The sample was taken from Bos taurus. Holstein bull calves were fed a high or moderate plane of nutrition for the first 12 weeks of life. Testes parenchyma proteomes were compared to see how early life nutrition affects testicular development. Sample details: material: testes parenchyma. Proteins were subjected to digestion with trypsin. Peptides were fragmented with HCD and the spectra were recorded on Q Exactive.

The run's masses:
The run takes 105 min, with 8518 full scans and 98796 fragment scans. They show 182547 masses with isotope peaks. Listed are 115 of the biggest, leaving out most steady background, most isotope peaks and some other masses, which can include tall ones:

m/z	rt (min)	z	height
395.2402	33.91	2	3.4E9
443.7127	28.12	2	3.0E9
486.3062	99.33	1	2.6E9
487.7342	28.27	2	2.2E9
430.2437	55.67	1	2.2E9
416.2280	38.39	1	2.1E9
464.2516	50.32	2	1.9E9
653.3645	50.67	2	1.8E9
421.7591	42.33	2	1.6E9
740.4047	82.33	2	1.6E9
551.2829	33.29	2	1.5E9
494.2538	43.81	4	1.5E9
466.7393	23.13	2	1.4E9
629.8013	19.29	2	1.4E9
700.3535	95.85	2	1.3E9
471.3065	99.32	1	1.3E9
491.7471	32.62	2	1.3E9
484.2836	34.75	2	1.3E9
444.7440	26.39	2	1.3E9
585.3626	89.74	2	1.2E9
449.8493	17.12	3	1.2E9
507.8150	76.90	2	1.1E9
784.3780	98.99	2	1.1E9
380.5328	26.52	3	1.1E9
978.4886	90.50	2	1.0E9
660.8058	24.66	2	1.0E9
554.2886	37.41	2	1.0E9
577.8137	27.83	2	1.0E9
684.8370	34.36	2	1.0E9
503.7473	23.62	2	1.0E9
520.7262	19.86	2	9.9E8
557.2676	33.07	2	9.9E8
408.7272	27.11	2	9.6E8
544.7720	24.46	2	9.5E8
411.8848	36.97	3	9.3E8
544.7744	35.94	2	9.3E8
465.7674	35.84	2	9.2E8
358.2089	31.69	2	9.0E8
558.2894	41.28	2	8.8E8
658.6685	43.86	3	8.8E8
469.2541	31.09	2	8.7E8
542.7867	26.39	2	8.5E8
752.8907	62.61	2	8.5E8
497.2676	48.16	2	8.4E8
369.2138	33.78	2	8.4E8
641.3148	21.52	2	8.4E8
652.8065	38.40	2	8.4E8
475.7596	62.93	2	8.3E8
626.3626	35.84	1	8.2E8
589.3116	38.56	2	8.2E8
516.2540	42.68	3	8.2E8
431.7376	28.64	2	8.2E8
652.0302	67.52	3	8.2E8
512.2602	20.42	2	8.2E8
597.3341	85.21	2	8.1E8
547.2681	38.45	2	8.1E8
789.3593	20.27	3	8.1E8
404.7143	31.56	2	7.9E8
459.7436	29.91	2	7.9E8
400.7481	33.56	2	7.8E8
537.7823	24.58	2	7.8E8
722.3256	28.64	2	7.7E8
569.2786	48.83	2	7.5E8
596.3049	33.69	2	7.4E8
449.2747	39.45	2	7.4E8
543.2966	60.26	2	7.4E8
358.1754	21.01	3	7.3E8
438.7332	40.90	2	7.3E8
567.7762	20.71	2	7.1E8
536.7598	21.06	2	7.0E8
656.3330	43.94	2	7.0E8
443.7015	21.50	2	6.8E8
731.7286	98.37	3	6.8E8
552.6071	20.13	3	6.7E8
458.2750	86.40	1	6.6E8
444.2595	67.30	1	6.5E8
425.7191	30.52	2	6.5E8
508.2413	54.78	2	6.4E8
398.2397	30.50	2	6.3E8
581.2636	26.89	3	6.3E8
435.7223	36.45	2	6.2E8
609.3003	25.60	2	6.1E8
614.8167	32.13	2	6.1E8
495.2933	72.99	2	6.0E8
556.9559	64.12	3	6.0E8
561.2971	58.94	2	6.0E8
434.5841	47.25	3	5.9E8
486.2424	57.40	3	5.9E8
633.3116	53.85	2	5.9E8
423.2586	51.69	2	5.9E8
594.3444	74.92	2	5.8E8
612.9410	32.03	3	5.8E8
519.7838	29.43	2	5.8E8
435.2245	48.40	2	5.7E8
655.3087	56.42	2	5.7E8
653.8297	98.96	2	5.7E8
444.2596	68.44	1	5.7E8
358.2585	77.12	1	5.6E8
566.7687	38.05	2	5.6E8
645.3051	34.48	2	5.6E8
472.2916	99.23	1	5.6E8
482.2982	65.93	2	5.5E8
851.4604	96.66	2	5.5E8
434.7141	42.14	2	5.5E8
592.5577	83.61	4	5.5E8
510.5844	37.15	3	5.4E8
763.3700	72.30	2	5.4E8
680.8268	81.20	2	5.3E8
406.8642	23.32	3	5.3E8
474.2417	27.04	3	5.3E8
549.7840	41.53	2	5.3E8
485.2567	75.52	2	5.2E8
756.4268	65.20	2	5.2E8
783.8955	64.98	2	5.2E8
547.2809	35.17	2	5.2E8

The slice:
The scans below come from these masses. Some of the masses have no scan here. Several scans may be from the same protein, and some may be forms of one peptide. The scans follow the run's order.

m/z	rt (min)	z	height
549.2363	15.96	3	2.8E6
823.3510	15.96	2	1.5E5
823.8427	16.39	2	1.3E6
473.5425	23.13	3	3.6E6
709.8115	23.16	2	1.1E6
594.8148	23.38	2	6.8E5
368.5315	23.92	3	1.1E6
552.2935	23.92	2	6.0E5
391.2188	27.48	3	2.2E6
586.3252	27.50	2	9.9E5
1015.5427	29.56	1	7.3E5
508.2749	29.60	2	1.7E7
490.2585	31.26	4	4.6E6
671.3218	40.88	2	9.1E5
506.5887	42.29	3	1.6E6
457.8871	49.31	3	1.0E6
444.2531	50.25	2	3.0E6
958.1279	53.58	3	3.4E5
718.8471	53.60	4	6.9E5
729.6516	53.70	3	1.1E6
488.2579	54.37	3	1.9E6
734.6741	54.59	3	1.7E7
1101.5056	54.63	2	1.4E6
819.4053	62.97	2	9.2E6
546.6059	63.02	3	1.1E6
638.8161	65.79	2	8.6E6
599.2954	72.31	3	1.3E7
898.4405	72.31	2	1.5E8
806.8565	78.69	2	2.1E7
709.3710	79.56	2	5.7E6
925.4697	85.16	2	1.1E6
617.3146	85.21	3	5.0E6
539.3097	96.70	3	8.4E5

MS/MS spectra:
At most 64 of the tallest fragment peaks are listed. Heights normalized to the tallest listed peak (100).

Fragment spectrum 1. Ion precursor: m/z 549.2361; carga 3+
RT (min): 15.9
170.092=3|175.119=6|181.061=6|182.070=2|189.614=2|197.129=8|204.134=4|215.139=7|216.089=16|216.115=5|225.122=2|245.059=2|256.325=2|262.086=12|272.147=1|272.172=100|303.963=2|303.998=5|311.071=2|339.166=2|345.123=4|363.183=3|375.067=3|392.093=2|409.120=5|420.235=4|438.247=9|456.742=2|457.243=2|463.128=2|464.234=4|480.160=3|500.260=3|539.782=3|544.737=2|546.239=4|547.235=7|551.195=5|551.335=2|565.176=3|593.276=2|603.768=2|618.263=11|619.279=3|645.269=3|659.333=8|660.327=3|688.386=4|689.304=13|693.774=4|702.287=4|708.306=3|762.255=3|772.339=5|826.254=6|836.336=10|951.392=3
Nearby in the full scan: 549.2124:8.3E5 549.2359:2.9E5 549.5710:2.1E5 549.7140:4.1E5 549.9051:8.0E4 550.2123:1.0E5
ID: ELNSNHDGADETSEK
Estimated confidence: 90%
Other candidates: none in contention
From: SET nuclear proto-oncogene (SET, A0AAA9SKE5)
Labelled peaks: 215.139 -> a2 | 225.122 -> b2-H2O | 339.166 -> b3-H2O | 363.183 -> y3 | 464.234 -> y4 | 544.737 -> y10++ | 593.276 -> y5 | 645.269 -> y12++ | 693.774 -> y13-NH3++ | 702.287 -> y13++ | 708.306 -> y6 | 951.392 -> y9
Probably mixed in: NM(+15.99)M(+15.99)AAC(+57.02)DPR, 2+, precursor 549.21. Ions: 175.119 -> y1 | 262.086 -> b2 | 272.172 -> y2 | 409.120 -> b3 | 480.160 -> b4 | 551.195 -> b5 | 618.263 -> y5 | 689.304 -> y6 | 826.254 -> b7 | 836.336 -> y7

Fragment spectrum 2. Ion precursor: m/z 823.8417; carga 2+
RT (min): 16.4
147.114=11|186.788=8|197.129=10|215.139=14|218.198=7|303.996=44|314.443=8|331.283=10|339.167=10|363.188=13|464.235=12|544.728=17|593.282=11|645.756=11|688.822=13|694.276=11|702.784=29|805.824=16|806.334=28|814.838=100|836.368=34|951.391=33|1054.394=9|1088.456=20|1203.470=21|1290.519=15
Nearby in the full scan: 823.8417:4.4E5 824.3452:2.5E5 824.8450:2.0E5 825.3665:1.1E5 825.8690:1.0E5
Against scan 1, this peptide measures about 0.98 Da heavier. Recurring here: scan 1's y3, y4, y5, y9 and y10++. Moved by the same mass, divided by the ion's charge: scan 1's y12++ to 645.756, y13++ to 702.784.
ID: ELNSN(+0.98)HDGADETSEK
Estimated confidence: 99%
Other candidates: none in contention
From: SET nuclear proto-oncogene (SET, A0AAA9SKE5)
Labelled peaks: 147.114 -> y1 | 215.139 -> a2 | 339.167 -> b3-H2O | 363.188 -> y3 | 464.235 -> y4 | 544.728 -> y10++ | 593.282 -> y5 | 645.756 -> y12++ | 694.276 -> y13-NH3++ | 702.784 -> y13++ | 814.838 -> precursor-H2O++ | 836.368 -> y8 | 951.391 -> y9 | 1054.394 -> b10 | 1088.456 -> y10 | 1203.470 -> y11 | 1290.519 -> y12

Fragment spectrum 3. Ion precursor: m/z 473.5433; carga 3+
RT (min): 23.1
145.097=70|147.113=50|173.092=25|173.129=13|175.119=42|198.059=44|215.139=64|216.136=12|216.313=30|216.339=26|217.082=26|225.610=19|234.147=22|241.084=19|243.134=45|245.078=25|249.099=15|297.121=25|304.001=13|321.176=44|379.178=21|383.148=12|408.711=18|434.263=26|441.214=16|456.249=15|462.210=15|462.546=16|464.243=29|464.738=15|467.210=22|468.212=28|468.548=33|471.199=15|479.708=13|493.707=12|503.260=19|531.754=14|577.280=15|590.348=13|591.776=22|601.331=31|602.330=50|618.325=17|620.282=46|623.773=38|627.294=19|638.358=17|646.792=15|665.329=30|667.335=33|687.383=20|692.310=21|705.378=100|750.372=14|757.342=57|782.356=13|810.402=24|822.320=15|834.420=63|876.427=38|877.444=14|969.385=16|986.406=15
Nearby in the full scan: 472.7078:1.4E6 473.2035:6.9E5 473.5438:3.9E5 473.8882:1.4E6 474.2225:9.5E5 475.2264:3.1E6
ID: TANDM(+15.99)IHAENMR
Estimated confidence: 90%
Other candidates: none in contention
From: Moesin (MSN, Q2HJ49)
Labelled peaks: 145.097 -> a2 | 173.092 -> b2 | 175.119 -> y1 | 379.178 -> y6++ | 620.282 -> y5 | 623.773 -> y10++ | 757.342 -> y6

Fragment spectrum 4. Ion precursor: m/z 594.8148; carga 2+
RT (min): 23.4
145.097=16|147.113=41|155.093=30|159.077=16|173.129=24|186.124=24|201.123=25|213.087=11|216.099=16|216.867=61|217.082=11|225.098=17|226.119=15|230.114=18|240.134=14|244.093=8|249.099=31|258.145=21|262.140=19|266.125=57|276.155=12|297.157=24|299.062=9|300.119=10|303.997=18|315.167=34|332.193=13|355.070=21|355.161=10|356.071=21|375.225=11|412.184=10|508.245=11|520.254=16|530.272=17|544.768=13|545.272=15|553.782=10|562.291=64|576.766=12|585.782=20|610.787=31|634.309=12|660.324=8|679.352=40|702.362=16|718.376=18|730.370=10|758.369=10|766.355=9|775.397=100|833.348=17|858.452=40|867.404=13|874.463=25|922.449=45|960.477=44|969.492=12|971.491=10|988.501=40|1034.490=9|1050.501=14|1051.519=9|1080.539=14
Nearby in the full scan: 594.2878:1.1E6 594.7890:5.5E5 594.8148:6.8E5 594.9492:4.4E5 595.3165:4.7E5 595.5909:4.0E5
ID: VTNVGSQQIDK
Estimated confidence: 99%
Other candidates: none in contention
From: SCY1-like protein 2 (SCYL2, A6QLN8)
Labelled peaks: 147.113 -> y1 | 173.129 -> a2 | 201.123 -> b2 | 262.140 -> y2 | 297.157 -> b3-H2O | 315.167 -> b3 | 375.225 -> y3 | 718.376 -> y6 | 758.369 -> y7-NH3 | 775.397 -> y7 | 874.463 -> y8 | 988.501 -> y9

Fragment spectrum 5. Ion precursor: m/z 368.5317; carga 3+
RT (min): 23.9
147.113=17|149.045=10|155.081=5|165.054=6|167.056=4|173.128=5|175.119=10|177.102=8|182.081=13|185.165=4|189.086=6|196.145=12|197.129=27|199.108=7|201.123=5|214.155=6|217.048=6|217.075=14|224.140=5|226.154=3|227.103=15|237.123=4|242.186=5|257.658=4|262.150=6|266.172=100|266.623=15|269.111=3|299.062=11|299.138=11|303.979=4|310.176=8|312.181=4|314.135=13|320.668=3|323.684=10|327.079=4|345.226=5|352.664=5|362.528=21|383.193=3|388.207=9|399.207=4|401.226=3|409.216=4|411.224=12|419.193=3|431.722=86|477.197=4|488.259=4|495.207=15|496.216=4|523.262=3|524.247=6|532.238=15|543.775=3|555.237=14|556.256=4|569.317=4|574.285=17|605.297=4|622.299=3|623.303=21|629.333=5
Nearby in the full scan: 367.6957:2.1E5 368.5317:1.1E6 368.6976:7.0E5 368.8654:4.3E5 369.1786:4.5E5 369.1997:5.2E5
ID: QISEDLRSR
Estimated confidence: 99%
Other candidates: none in contention
From: Fibrinogen alpha chain (FGA, P02672)
Labelled peaks: 173.128 -> internal IS-CO | 175.119 -> y1 | 201.123 -> internal IS | 214.155 -> a2 | 224.140 -> b2-H2O | 257.658 -> y4-NH3++ | 262.150 -> y2 | 266.172 -> y4++ | 323.684 -> y5++ | 362.528 -> precursor-H2O+++ | 388.207 -> y6++ | 401.226 -> y3-NH3 | 431.722 -> y7++ | 488.259 -> y8++ | 555.237 -> b5-H2O | 629.333 -> y5-NH3

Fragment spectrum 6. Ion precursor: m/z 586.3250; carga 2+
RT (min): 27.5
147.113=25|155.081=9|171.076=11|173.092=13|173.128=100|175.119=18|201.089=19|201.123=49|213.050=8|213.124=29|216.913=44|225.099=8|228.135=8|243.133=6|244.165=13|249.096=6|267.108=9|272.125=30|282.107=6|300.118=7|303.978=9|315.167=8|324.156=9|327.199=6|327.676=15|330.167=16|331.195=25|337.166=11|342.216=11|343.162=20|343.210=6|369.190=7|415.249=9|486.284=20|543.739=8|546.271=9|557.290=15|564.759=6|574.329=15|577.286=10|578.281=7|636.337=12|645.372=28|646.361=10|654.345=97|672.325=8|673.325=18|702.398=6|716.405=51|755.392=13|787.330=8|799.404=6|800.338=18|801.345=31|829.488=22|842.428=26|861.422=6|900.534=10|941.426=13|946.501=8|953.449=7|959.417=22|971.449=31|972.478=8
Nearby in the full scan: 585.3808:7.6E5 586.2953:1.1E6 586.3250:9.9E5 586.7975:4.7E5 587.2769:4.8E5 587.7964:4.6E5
ID: AEAALAAAAEKR
Estimated confidence: 99%
Other candidates: none in contention
From: Selenoprotein H (SELENOH, A0AAA9TXF1)
Labelled peaks: 173.092 -> a2 | 175.119 -> y1 | 201.089 -> b2 | 272.125 -> b3 | 315.167 -> a4 | 343.162 -> b4 | 415.249 -> y8++ | 486.284 -> y10++ | 574.329 -> y5 | 645.372 -> y6 | 716.405 -> y7 | 829.488 -> y8 | 900.534 -> y9
Probably mixed in: SLESTPPEPSK, 2+, precursor 586.30. Ions: 147.113 -> y1 | 201.123 -> b2 | 330.167 -> b3 | 557.290 -> y5 | 654.345 -> y6 | 755.392 -> y7 | 842.428 -> y8

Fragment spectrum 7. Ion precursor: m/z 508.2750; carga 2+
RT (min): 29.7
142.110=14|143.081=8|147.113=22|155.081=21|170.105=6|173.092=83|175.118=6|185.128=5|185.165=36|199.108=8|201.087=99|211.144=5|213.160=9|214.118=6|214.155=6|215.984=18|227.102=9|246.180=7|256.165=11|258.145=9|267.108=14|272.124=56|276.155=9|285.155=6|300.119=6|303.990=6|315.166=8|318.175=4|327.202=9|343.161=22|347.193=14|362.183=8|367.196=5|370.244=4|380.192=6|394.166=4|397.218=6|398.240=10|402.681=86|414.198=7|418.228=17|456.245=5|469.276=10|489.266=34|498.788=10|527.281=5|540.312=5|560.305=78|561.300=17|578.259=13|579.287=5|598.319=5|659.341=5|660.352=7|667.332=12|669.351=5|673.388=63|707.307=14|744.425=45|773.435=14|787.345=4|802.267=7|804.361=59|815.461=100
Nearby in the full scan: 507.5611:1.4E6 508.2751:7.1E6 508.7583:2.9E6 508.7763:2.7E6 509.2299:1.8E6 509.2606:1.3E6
Compared with scan 6, this peptide measures about 156.10 Da lighter. Shared peaks include scan 6's b2, b3 and b4. Moved by the same mass: that scan's y5 to 418.228 (y4 here), y6 to 489.266 (y5 here), y7 to 560.305 (y6 here), y8 to 673.388 (y7 here), y9 to 744.425 (y8 here).
ID: AEAALAAAAEK
Estimated confidence: 99%
Other candidates: none in contention
From: Selenoprotein H (SELENOH, A0AAA9TXF1)
Labelled peaks: 143.081 -> internal AA | 147.113 -> y1 | 173.092 -> a2 | 185.128 -> internal AL | 201.087 -> b2 | 214.118 -> internal AAA | 256.165 -> internal AAL | 258.145 -> y2-H2O | 272.124 -> b3 | 276.155 -> y2 | 285.155 -> internal AAAA | 315.166 -> a4 | 327.202 -> internal AALA | 343.161 -> b4 | 347.193 -> y3 | 418.228 -> y4 | 456.245 -> b5 | 489.266 -> y5 | 527.281 -> b6 | 560.305 -> y6 | 598.319 -> b7 | 669.351 -> b8 | 673.388 -> y7 | 744.425 -> y8 | 815.461 -> y9

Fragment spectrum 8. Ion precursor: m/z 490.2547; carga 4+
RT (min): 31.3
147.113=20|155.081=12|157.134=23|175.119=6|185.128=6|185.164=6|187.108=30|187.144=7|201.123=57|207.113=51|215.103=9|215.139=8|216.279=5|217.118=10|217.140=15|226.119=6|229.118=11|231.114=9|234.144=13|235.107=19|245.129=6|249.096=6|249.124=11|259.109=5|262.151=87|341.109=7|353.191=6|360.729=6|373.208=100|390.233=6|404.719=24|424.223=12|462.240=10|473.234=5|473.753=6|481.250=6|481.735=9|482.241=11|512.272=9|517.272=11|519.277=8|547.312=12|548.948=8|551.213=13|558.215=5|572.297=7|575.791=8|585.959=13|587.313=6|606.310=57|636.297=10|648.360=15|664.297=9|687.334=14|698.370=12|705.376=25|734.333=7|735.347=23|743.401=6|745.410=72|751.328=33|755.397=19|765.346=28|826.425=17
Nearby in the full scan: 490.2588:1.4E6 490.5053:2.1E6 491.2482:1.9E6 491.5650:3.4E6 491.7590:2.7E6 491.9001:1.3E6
ID: ALEHKVDLEDYKNQQK
Estimated confidence: 90%
Other candidates: none in contention
From: Fibrinogen alpha chain (FGA, P02672)
Labelled peaks: 147.113 -> y1 | 157.134 -> a2 | 185.128 -> b2 | 226.119 -> b4++ | 404.719 -> y6++ | 481.250 -> b12+++ | 517.272 -> y4 | 548.948 -> y13+++ | 575.791 -> b10++

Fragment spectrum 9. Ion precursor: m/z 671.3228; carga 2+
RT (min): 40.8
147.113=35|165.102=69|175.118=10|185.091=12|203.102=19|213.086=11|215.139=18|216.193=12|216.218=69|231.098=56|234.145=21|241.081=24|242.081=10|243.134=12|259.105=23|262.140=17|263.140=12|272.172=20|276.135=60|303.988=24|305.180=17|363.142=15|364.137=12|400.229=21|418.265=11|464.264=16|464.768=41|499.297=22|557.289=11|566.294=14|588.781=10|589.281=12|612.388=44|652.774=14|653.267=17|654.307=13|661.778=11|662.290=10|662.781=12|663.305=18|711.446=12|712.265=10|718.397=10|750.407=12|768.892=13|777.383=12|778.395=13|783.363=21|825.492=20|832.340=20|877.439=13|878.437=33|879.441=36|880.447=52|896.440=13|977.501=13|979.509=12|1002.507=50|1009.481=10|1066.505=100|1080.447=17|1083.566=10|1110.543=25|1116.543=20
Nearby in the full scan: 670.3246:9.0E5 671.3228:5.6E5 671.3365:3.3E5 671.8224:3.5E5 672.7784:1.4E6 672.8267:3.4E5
ID: FQGEDTVM(+15.99)IASK
Estimated confidence: 99%
Other candidates: none in contention
From: Kinesin-like protein (KIF5B, A0A3Q1MXL6)
Labelled peaks: 147.113 -> y1 | 234.145 -> y2 | 259.105 -> b2-NH3 | 276.135 -> b2 | 305.180 -> y3 | 418.265 -> y4 | 588.781 -> y11-H2O++ | 589.281 -> y11-NH3++ | 880.447 -> y8 | 1002.507 -> y10-CH4SO | 1009.481 -> y9 | 1066.505 -> y10

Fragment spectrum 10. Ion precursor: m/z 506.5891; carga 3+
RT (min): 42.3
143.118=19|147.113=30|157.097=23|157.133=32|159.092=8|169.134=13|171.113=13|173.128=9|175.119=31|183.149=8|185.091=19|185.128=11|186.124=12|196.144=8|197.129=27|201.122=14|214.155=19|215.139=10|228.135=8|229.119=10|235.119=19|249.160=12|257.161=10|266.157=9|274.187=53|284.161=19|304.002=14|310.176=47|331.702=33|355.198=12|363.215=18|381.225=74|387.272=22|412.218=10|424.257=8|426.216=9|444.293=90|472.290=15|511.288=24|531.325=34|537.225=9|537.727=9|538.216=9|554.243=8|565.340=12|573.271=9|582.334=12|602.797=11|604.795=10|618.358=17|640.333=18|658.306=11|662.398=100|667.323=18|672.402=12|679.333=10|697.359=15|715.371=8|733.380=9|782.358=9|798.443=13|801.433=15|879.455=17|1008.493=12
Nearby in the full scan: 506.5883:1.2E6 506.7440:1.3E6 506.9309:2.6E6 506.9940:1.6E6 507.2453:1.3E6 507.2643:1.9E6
ID: ALEHK(+58.01)VDLEDYK
Estimated confidence: 70%
Other candidates: something unlisted (prob. 30%)
From: Fibrinogen alpha chain (FGA, P02672), if the peptide is right
Labelled peaks: 147.113 -> y1 | 157.133 -> a2 | 185.128 -> b2 | 310.176 -> y2 | 426.216 -> b7++ | 537.225 -> y4-NH3 | 554.243 -> y4 | 602.797 -> y9++ | 604.795 -> b10++ | 658.306 -> y10-H2O++ | 667.323 -> y5 | 782.358 -> y6

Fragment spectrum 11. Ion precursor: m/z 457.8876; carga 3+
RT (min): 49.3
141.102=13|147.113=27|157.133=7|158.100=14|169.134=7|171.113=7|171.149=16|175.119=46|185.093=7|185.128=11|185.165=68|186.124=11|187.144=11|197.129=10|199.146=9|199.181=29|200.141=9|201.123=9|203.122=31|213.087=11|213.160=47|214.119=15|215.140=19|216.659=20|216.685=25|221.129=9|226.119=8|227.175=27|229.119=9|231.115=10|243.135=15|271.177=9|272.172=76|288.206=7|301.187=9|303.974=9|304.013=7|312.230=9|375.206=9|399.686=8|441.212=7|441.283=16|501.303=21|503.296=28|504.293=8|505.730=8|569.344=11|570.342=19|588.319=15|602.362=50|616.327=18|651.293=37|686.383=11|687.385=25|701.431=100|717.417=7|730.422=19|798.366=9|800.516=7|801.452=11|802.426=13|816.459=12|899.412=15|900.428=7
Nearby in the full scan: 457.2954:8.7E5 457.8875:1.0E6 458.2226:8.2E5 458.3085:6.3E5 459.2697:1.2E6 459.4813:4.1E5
ID: MVLETFGGD(-18.01)GHAR
Estimated confidence: 35%
Other candidates: something unlisted (prob. 65%)
From: Fibrinogen alpha chain (FGA, P02672), if the peptide is right
Labelled peaks: 175.119 -> y1 | 203.122 -> a2 | 231.115 -> b2 | 399.686 -> y8++ | 505.730 -> y10-H2O++ | 651.293 -> y7 | 798.366 -> y8 | 899.412 -> y9

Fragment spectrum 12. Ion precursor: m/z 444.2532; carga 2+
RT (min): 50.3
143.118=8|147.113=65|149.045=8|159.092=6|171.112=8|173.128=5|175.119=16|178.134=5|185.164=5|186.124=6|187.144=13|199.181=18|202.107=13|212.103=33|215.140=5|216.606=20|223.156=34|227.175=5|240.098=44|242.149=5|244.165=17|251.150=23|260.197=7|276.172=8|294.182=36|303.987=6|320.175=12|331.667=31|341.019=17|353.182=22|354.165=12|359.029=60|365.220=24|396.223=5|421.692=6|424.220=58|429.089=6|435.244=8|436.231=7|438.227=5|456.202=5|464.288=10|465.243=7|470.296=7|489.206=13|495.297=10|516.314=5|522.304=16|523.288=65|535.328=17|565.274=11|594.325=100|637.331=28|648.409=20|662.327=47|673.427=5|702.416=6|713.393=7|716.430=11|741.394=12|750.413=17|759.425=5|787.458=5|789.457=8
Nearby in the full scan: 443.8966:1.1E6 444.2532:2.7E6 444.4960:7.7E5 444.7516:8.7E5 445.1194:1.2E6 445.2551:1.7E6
ID: QE(-18.01)IAVAFK
Estimated confidence: 85%
Other candidates: something unlisted (prob. 15%)
From: Annexin A5 (ANXA5, P81287)
Labelled peaks: 143.118 -> internal AV-CO | 147.113 -> y1 | 171.112 -> internal AV | 212.103 -> a2 | 240.098 -> b2 | 242.149 -> internal AVA | 276.172 -> y2-H2O | 294.182 -> y2 | 353.182 -> b3 | 365.220 -> y3 | 396.223 -> a4 | 424.220 -> b4 | 435.244 -> precursor-H2O++ | 464.288 -> y4 | 495.297 -> a5 | 523.288 -> b5 | 535.328 -> y5 | 594.325 -> b6 | 648.409 -> y6 | 741.394 -> b7

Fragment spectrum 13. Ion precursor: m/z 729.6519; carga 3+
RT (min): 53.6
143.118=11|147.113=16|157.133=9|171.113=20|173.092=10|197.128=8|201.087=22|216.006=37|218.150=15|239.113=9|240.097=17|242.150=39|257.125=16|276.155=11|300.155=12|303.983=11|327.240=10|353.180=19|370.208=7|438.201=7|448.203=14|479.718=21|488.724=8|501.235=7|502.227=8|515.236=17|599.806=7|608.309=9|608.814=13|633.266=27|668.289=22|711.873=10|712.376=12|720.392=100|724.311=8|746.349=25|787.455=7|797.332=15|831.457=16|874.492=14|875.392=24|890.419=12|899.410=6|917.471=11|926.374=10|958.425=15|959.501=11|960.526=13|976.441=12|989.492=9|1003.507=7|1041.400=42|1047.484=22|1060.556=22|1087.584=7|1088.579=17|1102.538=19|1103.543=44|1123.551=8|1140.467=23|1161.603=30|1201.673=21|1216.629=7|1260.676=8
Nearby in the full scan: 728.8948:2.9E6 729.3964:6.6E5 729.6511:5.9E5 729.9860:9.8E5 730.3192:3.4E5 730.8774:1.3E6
ID: RDTEMLETAVDEEGYGDEK
Estimated confidence: 99%
Other candidates: none in contention
From: FMR1 neighbor (FMR1NB, F1N5M5)
Labelled peaks: 147.113 -> y1 | 276.155 -> y2 | 438.201 -> b7++ | 448.203 -> y4 | 479.718 -> b8-H2O++ | 488.724 -> b8++ | 502.227 -> b4 | 515.236 -> b9-H2O++ | 633.266 -> b5 | 668.289 -> y6 | 746.349 -> b6 | 797.332 -> y7 | 875.392 -> b7 | 926.374 -> y8 | 976.441 -> b8 | 1041.400 -> y9 | 1047.484 -> b9 | 1140.467 -> y10

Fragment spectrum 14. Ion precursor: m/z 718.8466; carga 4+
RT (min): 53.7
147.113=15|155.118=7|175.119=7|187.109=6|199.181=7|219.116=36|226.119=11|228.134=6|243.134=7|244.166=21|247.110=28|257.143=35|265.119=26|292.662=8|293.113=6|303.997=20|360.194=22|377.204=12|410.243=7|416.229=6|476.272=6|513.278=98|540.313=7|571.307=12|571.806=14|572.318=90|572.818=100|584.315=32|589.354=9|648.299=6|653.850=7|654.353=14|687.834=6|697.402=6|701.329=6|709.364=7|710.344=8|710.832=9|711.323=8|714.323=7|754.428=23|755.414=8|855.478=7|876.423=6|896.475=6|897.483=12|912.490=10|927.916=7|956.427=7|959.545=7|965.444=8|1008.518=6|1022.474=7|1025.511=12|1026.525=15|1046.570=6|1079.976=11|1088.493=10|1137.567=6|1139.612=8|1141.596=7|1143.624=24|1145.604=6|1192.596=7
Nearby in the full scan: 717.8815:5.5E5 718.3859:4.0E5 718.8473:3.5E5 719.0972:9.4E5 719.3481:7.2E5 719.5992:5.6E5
ID: M(+15.99)VLETFGGDGHARGDSVSQGTGLAPGSPR
Estimated confidence: 90%
Other candidates: none in contention
From: Fibrinogen alpha chain (FGA, P02672)
Labelled peaks: 175.119 -> y1 | 219.116 -> a2 | 226.119 -> internal APG | 247.110 -> b2 | 257.143 -> y5++ | 292.662 -> y6++ | 360.194 -> b3 | 416.229 -> y4 | 513.278 -> y5 | 584.315 -> y6 | 697.402 -> y7 | 714.323 -> b14-NH3++ | 754.428 -> y8 | 855.478 -> y9 | 912.490 -> y10 | 1079.976 -> b22-NH3++ | 1088.493 -> b22++
Probably mixed in: EYPSEQIIVTEK, 2+, precursor 718.37. Ions: 147.113 -> y1 | 293.113 -> b2 | 377.204 -> y3 | 476.272 -> y4 | 589.354 -> y5 | 959.545 -> y8 | 1046.570 -> y9 | 1143.624 -> y10

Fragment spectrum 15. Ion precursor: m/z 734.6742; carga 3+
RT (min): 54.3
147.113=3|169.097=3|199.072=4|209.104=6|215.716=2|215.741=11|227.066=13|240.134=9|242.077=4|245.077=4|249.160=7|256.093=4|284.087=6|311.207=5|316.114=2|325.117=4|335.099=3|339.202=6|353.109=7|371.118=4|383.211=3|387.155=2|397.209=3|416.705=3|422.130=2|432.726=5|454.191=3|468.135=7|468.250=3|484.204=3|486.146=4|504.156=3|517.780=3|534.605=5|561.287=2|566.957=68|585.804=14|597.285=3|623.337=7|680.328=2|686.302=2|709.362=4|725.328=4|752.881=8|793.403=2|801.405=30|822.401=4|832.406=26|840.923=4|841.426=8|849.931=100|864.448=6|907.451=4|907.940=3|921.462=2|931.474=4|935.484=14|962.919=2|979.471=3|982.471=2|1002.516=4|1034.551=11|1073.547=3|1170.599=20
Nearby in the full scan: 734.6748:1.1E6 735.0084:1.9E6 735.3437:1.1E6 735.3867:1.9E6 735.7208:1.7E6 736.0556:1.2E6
ID: EDGSDPPSGDFLTEGGGVRGPR
Estimated confidence: 90%
Other candidates: none in contention
From: Fibrinogen alpha chain (FGA, P02672)
Labelled peaks: 227.066 -> b2-H2O | 245.077 -> b2 | 284.087 -> b3-H2O | 371.118 -> b4-H2O | 454.191 -> internal PPSGD | 486.146 -> b5-H2O | 504.156 -> b5 | 623.337 -> y12++ | 709.362 -> y14++ | 752.881 -> y15++ | 801.405 -> y16++ | 840.923 -> y17-H2O++ | 841.426 -> y17-NH3++ | 849.931 -> y17++ | 907.451 -> y18++ | 979.471 -> y20++

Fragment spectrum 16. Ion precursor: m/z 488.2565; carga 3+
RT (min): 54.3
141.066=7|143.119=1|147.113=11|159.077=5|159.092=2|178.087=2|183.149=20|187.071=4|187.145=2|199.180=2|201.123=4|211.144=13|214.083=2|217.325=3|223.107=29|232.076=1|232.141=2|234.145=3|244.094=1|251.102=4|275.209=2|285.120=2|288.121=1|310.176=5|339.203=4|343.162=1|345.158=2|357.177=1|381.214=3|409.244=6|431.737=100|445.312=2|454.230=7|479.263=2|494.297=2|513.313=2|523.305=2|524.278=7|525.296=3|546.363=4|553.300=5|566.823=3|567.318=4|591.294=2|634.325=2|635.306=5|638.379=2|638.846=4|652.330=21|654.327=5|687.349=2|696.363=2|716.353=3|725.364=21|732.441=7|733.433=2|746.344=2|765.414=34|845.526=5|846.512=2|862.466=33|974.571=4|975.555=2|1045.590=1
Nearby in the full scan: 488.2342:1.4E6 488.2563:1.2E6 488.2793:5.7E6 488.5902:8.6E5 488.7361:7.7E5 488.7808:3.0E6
ID: ADGSSAELWTGLKK
Estimated confidence: 90%
Other candidates: none in contention
From: Selenoprotein H (SELENOH, A0AAA9TXF1)
Labelled peaks: 147.113 -> y1 | 159.077 -> a2 | 159.092 -> Imm-W | 187.071 -> b2 | 244.094 -> b3 | 275.209 -> y2 | 445.312 -> y4 | 523.305 -> y9++ | 546.363 -> y5 | 566.823 -> y10++ | 638.846 -> y12++ | 687.349 -> y13-H2O++ | 696.363 -> y13++ | 732.441 -> y6 | 845.526 -> y7 | 974.571 -> y8 | 1045.590 -> y9
Probably mixed in: SYAC(+57.02)LFSK, 2+, precursor 488.23. Ions: 234.145 -> y2 | 251.102 -> b2 | 381.214 -> y3 | 494.297 -> y4 | 654.327 -> y5 | 725.364 -> y6

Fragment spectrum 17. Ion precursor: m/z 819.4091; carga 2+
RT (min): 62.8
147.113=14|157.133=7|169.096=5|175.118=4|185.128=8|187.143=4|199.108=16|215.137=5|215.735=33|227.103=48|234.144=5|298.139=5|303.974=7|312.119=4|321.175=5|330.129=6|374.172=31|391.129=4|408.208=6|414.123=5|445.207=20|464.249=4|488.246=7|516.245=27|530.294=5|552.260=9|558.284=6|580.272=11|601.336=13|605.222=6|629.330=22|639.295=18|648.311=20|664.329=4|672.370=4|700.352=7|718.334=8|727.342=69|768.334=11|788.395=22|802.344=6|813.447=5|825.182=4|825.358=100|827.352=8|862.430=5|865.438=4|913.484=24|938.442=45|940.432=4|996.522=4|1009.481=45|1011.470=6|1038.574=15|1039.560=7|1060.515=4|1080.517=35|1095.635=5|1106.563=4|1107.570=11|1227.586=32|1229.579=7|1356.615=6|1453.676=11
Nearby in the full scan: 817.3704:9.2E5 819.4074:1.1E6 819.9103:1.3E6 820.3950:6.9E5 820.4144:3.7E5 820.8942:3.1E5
ID: LAPEFAALGESGSSSSK
Estimated confidence: 99%
Other candidates: none in contention
From: Fibrinogen alpha chain (FGA, P02672)
Labelled peaks: 147.113 -> y1 | 157.133 -> a2 | 169.096 -> internal AP | 185.128 -> b2 | 199.108 -> internal PE-CO | 227.103 -> internal PE | 234.144 -> y2 | 298.139 -> internal APE | 321.175 -> y3 | 374.172 -> internal PEF | 408.208 -> y4 | 445.207 -> internal APEF | 516.245 -> internal PEFAA | 530.294 -> a5 | 552.260 -> y6 | 558.284 -> b5 | 601.336 -> a6 | 629.330 -> b6 | 639.295 -> y7 | 718.334 -> y15-H2O++ | 727.342 -> y15++ | 768.334 -> y8 | 813.447 -> b8 | 825.358 -> y9 | 938.442 -> y10 | 1009.481 -> y11 | 1080.517 -> y12 | 1227.586 -> y13 | 1356.615 -> y14 | 1453.676 -> y15

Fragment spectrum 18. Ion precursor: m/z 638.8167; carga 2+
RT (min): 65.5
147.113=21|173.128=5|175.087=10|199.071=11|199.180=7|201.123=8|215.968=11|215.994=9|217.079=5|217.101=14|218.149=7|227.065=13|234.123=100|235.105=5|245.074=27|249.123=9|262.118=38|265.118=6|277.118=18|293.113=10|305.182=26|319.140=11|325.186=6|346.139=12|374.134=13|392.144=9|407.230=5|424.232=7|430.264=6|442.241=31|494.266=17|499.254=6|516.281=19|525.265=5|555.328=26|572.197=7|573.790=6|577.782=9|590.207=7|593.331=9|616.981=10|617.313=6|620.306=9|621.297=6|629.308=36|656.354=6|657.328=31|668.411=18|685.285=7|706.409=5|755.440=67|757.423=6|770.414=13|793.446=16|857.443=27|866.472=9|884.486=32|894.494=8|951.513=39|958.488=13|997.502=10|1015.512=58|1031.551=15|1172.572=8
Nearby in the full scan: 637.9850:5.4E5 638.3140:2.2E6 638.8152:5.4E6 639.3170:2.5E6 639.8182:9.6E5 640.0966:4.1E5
ID: NFGTSLYSM(+15.99)IK
Estimated confidence: 99%
Other candidates: none in contention
From: Annexin A5 (ANXA5, P81287)
Labelled peaks: 147.113 -> y1 | 234.123 -> a2 | 262.118 -> b2 | 319.140 -> b3 | 407.230 -> y3 | 430.264 -> y4-CH4SO | 494.266 -> y4 | 499.254 -> y9-H2O++ | 593.331 -> y5-CH4SO | 620.306 -> b6 | 657.328 -> y5 | 706.409 -> y6-CH4SO | 770.414 -> y6 | 793.446 -> y7-CH4SO | 857.443 -> y7 | 894.494 -> y8-CH4SO | 951.513 -> y9-CH4SO | 958.488 -> y8 | 997.502 -> y9-H2O | 1015.512 -> y9
Probably mixed in: EDFESLLHSAK, 2+, precursor 638.31. Ions: 218.149 -> y2 | 245.074 -> b2 | 305.182 -> y3 | 392.144 -> b3 | 442.241 -> y4 | 555.328 -> y5 | 668.411 -> y6 | 755.440 -> y7 | 884.486 -> y8 | 1031.551 -> y9

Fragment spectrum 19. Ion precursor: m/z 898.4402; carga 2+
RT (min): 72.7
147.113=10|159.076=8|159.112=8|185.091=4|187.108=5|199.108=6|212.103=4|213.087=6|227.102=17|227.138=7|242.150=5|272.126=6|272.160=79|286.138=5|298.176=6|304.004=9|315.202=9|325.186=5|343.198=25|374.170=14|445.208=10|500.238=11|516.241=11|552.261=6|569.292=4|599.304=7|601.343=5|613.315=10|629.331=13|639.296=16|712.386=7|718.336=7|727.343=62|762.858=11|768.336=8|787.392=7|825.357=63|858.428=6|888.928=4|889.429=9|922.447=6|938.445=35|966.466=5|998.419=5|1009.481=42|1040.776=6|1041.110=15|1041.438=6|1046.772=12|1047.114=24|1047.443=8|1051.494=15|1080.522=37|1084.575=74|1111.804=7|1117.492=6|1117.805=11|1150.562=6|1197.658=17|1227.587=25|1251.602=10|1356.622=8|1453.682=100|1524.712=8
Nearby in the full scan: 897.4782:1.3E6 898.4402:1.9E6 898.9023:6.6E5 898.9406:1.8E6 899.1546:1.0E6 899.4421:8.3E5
Compared with scan 17, this peptide measures about 158.06 Da heavier. Recurring here: that scan's y9, y10, y11, y12, y13, y14, y15 and y15++. Shifted by that mass: that scan's b2 to 343.198 (b4 here), b6 to 787.392 (b8 here).
ID: TGLAPEFAALGESGSSSSK
Estimated confidence: 99%
Other candidates: none in contention
From: Fibrinogen alpha chain (FGA, P02672)
Labelled peaks: 147.113 -> y1 | 159.076 -> b2 | 199.108 -> internal PE-CO | 227.102 -> internal PE | 242.150 -> internal GLA | 272.160 -> b3 | 315.202 -> a4 | 325.186 -> b4-H2O | 343.198 -> b4 | 374.170 -> internal PEF | 445.208 -> internal APEF | 516.241 -> internal PEFAA | 552.261 -> y6 | 569.292 -> b6 | 629.331 -> internal PEFAAL | 639.296 -> y7 | 718.336 -> y15-H2O++ | 727.343 -> y15++ | 762.858 -> y16++ | 768.336 -> y8 | 787.392 -> b8 | 825.357 -> y9 | 858.428 -> b9 | 889.429 -> precursor-H2O++ | 938.445 -> y10 | 1009.481 -> y11 | 1080.522 -> y12 | 1227.587 -> y13 | 1356.622 -> y14 | 1453.682 -> y15 | 1524.712 -> y16

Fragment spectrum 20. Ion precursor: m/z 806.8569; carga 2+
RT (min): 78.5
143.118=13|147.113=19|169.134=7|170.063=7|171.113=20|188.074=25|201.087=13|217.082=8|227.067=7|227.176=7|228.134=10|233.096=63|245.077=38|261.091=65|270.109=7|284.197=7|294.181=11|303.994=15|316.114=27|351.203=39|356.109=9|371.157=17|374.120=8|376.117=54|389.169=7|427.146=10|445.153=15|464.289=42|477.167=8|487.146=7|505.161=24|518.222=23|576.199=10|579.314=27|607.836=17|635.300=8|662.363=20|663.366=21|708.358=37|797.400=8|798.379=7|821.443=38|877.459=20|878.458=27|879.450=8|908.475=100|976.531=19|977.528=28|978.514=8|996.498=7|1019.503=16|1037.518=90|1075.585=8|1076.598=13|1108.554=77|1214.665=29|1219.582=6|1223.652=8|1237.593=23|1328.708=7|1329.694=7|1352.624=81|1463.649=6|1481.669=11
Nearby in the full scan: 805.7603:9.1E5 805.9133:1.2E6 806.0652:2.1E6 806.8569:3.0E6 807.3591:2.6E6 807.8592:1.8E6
ID: MEDEAESLEDLGFK
Estimated confidence: 99%
Other candidates: none in contention
From: Fibrinogen alpha chain (FGA, P02672)
Labelled peaks: 143.118 -> internal LG-CO | 147.113 -> y1 | 171.113 -> internal LG | 201.087 -> internal EA | 217.082 -> internal ES | 227.067 -> internal ED-H2O | 233.096 -> a2 | 245.077 -> internal ED | 261.091 -> b2 | 294.181 -> y2 | 316.114 -> internal DEA | 351.203 -> y3 | 356.109 -> internal EDE-H2O | 374.120 -> internal EDE | 376.117 -> b3 | 464.289 -> y4 | 477.167 -> a4 | 487.146 -> b4-H2O | 505.161 -> b4 | 576.199 -> b5 | 579.314 -> y5 | 708.358 -> y6 | 821.443 -> y7 | 908.475 -> y8 | 1019.503 -> y9-H2O | 1037.518 -> y9 | 1108.554 -> y10 | 1219.582 -> y11-H2O | 1237.593 -> y11 | 1352.624 -> y12 | 1463.649 -> y13-H2O | 1481.669 -> y13

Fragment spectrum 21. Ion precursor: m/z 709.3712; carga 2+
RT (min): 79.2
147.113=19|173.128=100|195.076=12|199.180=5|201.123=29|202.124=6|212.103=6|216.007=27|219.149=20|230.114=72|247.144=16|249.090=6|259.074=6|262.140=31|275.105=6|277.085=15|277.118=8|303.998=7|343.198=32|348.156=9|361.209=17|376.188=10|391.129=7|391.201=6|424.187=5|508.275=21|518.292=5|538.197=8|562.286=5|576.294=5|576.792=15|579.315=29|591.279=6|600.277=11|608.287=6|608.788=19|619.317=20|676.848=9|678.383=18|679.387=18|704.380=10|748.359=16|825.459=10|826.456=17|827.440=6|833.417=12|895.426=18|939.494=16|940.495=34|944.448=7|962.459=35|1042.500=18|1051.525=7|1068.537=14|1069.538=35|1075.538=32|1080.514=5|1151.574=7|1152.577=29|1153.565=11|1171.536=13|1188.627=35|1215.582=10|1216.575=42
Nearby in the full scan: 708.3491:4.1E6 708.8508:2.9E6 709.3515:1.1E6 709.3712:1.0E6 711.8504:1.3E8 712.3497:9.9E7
ID: TQLIEEWANSVK
Estimated confidence: 99%
Other candidates: none in contention
From: Serpin family I member 1 (SERPINI1, E1BCA5)
Labelled peaks: 147.113 -> y1 | 212.103 -> b2-H2O | 230.114 -> b2 | 343.198 -> b3 | 518.292 -> y5 | 704.380 -> y6 | 833.417 -> y7 | 944.448 -> y8-H2O | 962.459 -> y8 | 1075.538 -> y9 | 1188.627 -> y10
Probably mixed in: TVM(+15.99)ENFVAFVDK, 2+, precursor 708.35. Ions: 201.123 -> b2 | 262.140 -> y2 | 361.209 -> y3 | 508.275 -> y4 | 579.315 -> y5 | 678.383 -> y6 | 939.494 -> y8 | 1068.537 -> y9

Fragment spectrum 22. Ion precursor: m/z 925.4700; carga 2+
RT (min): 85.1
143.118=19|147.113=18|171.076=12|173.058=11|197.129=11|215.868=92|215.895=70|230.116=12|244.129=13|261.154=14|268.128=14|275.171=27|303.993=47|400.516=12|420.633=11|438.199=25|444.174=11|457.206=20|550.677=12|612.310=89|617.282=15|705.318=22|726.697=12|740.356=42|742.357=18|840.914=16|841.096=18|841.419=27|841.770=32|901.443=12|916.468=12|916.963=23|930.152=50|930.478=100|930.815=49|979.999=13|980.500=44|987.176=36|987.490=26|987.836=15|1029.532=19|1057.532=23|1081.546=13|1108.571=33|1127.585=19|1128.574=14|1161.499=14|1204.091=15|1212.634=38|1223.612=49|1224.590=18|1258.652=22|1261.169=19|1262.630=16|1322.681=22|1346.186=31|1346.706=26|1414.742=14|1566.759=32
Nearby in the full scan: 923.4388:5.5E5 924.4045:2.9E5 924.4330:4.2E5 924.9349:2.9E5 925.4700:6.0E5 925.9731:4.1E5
ID: GLIDEVDQDFTSRINK
Estimated confidence: 90%
Other candidates: none in contention
From: Fibrinogen alpha chain (FGA, P02672)
Labelled peaks: 143.118 -> a2 | 147.113 -> y1 | 244.129 -> y2-NH3 | 261.154 -> y2 | 612.310 -> y10++ | 742.357 -> b7 | 916.468 -> precursor-H2O++ | 916.963 -> precursor-NH3++ | 980.500 -> y8 | 1108.571 -> y9 | 1223.612 -> y10 | 1322.681 -> y11 | 1566.759 -> y13

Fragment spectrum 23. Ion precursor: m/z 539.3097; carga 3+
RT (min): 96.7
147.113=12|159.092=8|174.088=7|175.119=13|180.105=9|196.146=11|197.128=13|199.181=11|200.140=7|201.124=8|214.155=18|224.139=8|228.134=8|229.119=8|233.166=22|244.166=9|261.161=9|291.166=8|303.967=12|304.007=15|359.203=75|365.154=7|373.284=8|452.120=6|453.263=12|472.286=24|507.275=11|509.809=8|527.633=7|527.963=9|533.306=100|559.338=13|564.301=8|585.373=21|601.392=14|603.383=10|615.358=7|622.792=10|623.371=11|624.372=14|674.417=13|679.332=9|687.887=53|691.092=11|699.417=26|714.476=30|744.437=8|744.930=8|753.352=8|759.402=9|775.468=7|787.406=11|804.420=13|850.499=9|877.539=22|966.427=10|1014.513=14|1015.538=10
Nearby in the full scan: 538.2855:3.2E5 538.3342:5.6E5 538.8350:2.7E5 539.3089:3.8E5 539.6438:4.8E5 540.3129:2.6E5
ID: no confident match

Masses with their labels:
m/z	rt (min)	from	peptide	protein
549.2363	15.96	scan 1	ELNSNHDGADETSEK	SET
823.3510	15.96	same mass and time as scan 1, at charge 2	ELNSNHDGADETSEK	SET
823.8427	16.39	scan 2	ELNSN(+0.98)HDGADETSEK	SET
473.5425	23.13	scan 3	TANDM(+15.99)IHAENMR	MSN
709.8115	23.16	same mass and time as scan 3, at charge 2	TANDM(+15.99)IHAENMR	MSN
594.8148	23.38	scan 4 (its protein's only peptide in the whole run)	VTNVGSQQIDK	SCYL2 (rests on one peptide)
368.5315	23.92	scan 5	QISEDLRSR	FGA
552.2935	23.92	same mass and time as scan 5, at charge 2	QISEDLRSR	FGA
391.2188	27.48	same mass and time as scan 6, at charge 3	AEAALAAAAEKR	SELENOH
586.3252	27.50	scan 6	AEAALAAAAEKR	SELENOH
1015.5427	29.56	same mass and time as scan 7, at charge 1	AEAALAAAAEK	SELENOH
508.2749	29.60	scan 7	AEAALAAAAEK	SELENOH
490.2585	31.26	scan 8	ALEHKVDLEDYKNQQK	FGA
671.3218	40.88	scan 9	FQGEDTVM(+15.99)IASK	KIF5B
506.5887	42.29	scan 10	ALEHK(+58.01)VDLEDYK (uncertain)	FGA, if the peptide is right
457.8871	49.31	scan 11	MVLETFGGD(-18.01)GHAR (only a guess)	FGA, if the peptide is right
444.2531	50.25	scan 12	QE(-18.01)IAVAFK	ANXA5
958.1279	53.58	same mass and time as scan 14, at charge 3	M(+15.99)VLETFGGDGHARGDSVSQGTGLAPGSPR	FGA
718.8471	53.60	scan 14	M(+15.99)VLETFGGDGHARGDSVSQGTGLAPGSPR	FGA
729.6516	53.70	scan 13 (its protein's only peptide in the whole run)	RDTEMLETAVDEEGYGDEK	FMR1NB (rests on one peptide)
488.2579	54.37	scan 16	ADGSSAELWTGLKK	SELENOH
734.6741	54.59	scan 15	EDGSDPPSGDFLTEGGGVRGPR	FGA
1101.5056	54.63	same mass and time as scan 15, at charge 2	EDGSDPPSGDFLTEGGGVRGPR	FGA
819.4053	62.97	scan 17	LAPEFAALGESGSSSSK	FGA
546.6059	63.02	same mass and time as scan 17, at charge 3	LAPEFAALGESGSSSSK	FGA
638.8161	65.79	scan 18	NFGTSLYSM(+15.99)IK	ANXA5
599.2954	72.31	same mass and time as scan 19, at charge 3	TGLAPEFAALGESGSSSSK	FGA
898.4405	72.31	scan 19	TGLAPEFAALGESGSSSSK	FGA
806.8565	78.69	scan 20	MEDEAESLEDLGFK	FGA
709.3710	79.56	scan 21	TQLIEEWANSVK	SERPINI1
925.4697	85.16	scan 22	GLIDEVDQDFTSRINK	FGA
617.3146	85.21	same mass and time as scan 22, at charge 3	GLIDEVDQDFTSRINK	FGA
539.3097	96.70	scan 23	unassigned	-

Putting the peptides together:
- Scans 5, 8, 14, 15, 17, 19, 20 and 22: 8 peptides of Fibrinogen alpha chain (FGA, P02672). These scans cover residues 20-41, 75-90, 132-140, 190-205, 262-290, 525-543 and 572-585 of its 615 residues. Scans 10 and 11 may belong here too.
- Scans 6, 7 and 16: 3 peptides of Selenoprotein H (SELENOH, A0AAA9TXF1). These scans cover residues 10-21 and 86-99 of its 122 residues.
- Scans 12 and 18: 2 peptides of Annexin A5 (ANXA5, P81287). These scans cover residues 51-58 and 291-301 of its 321 residues.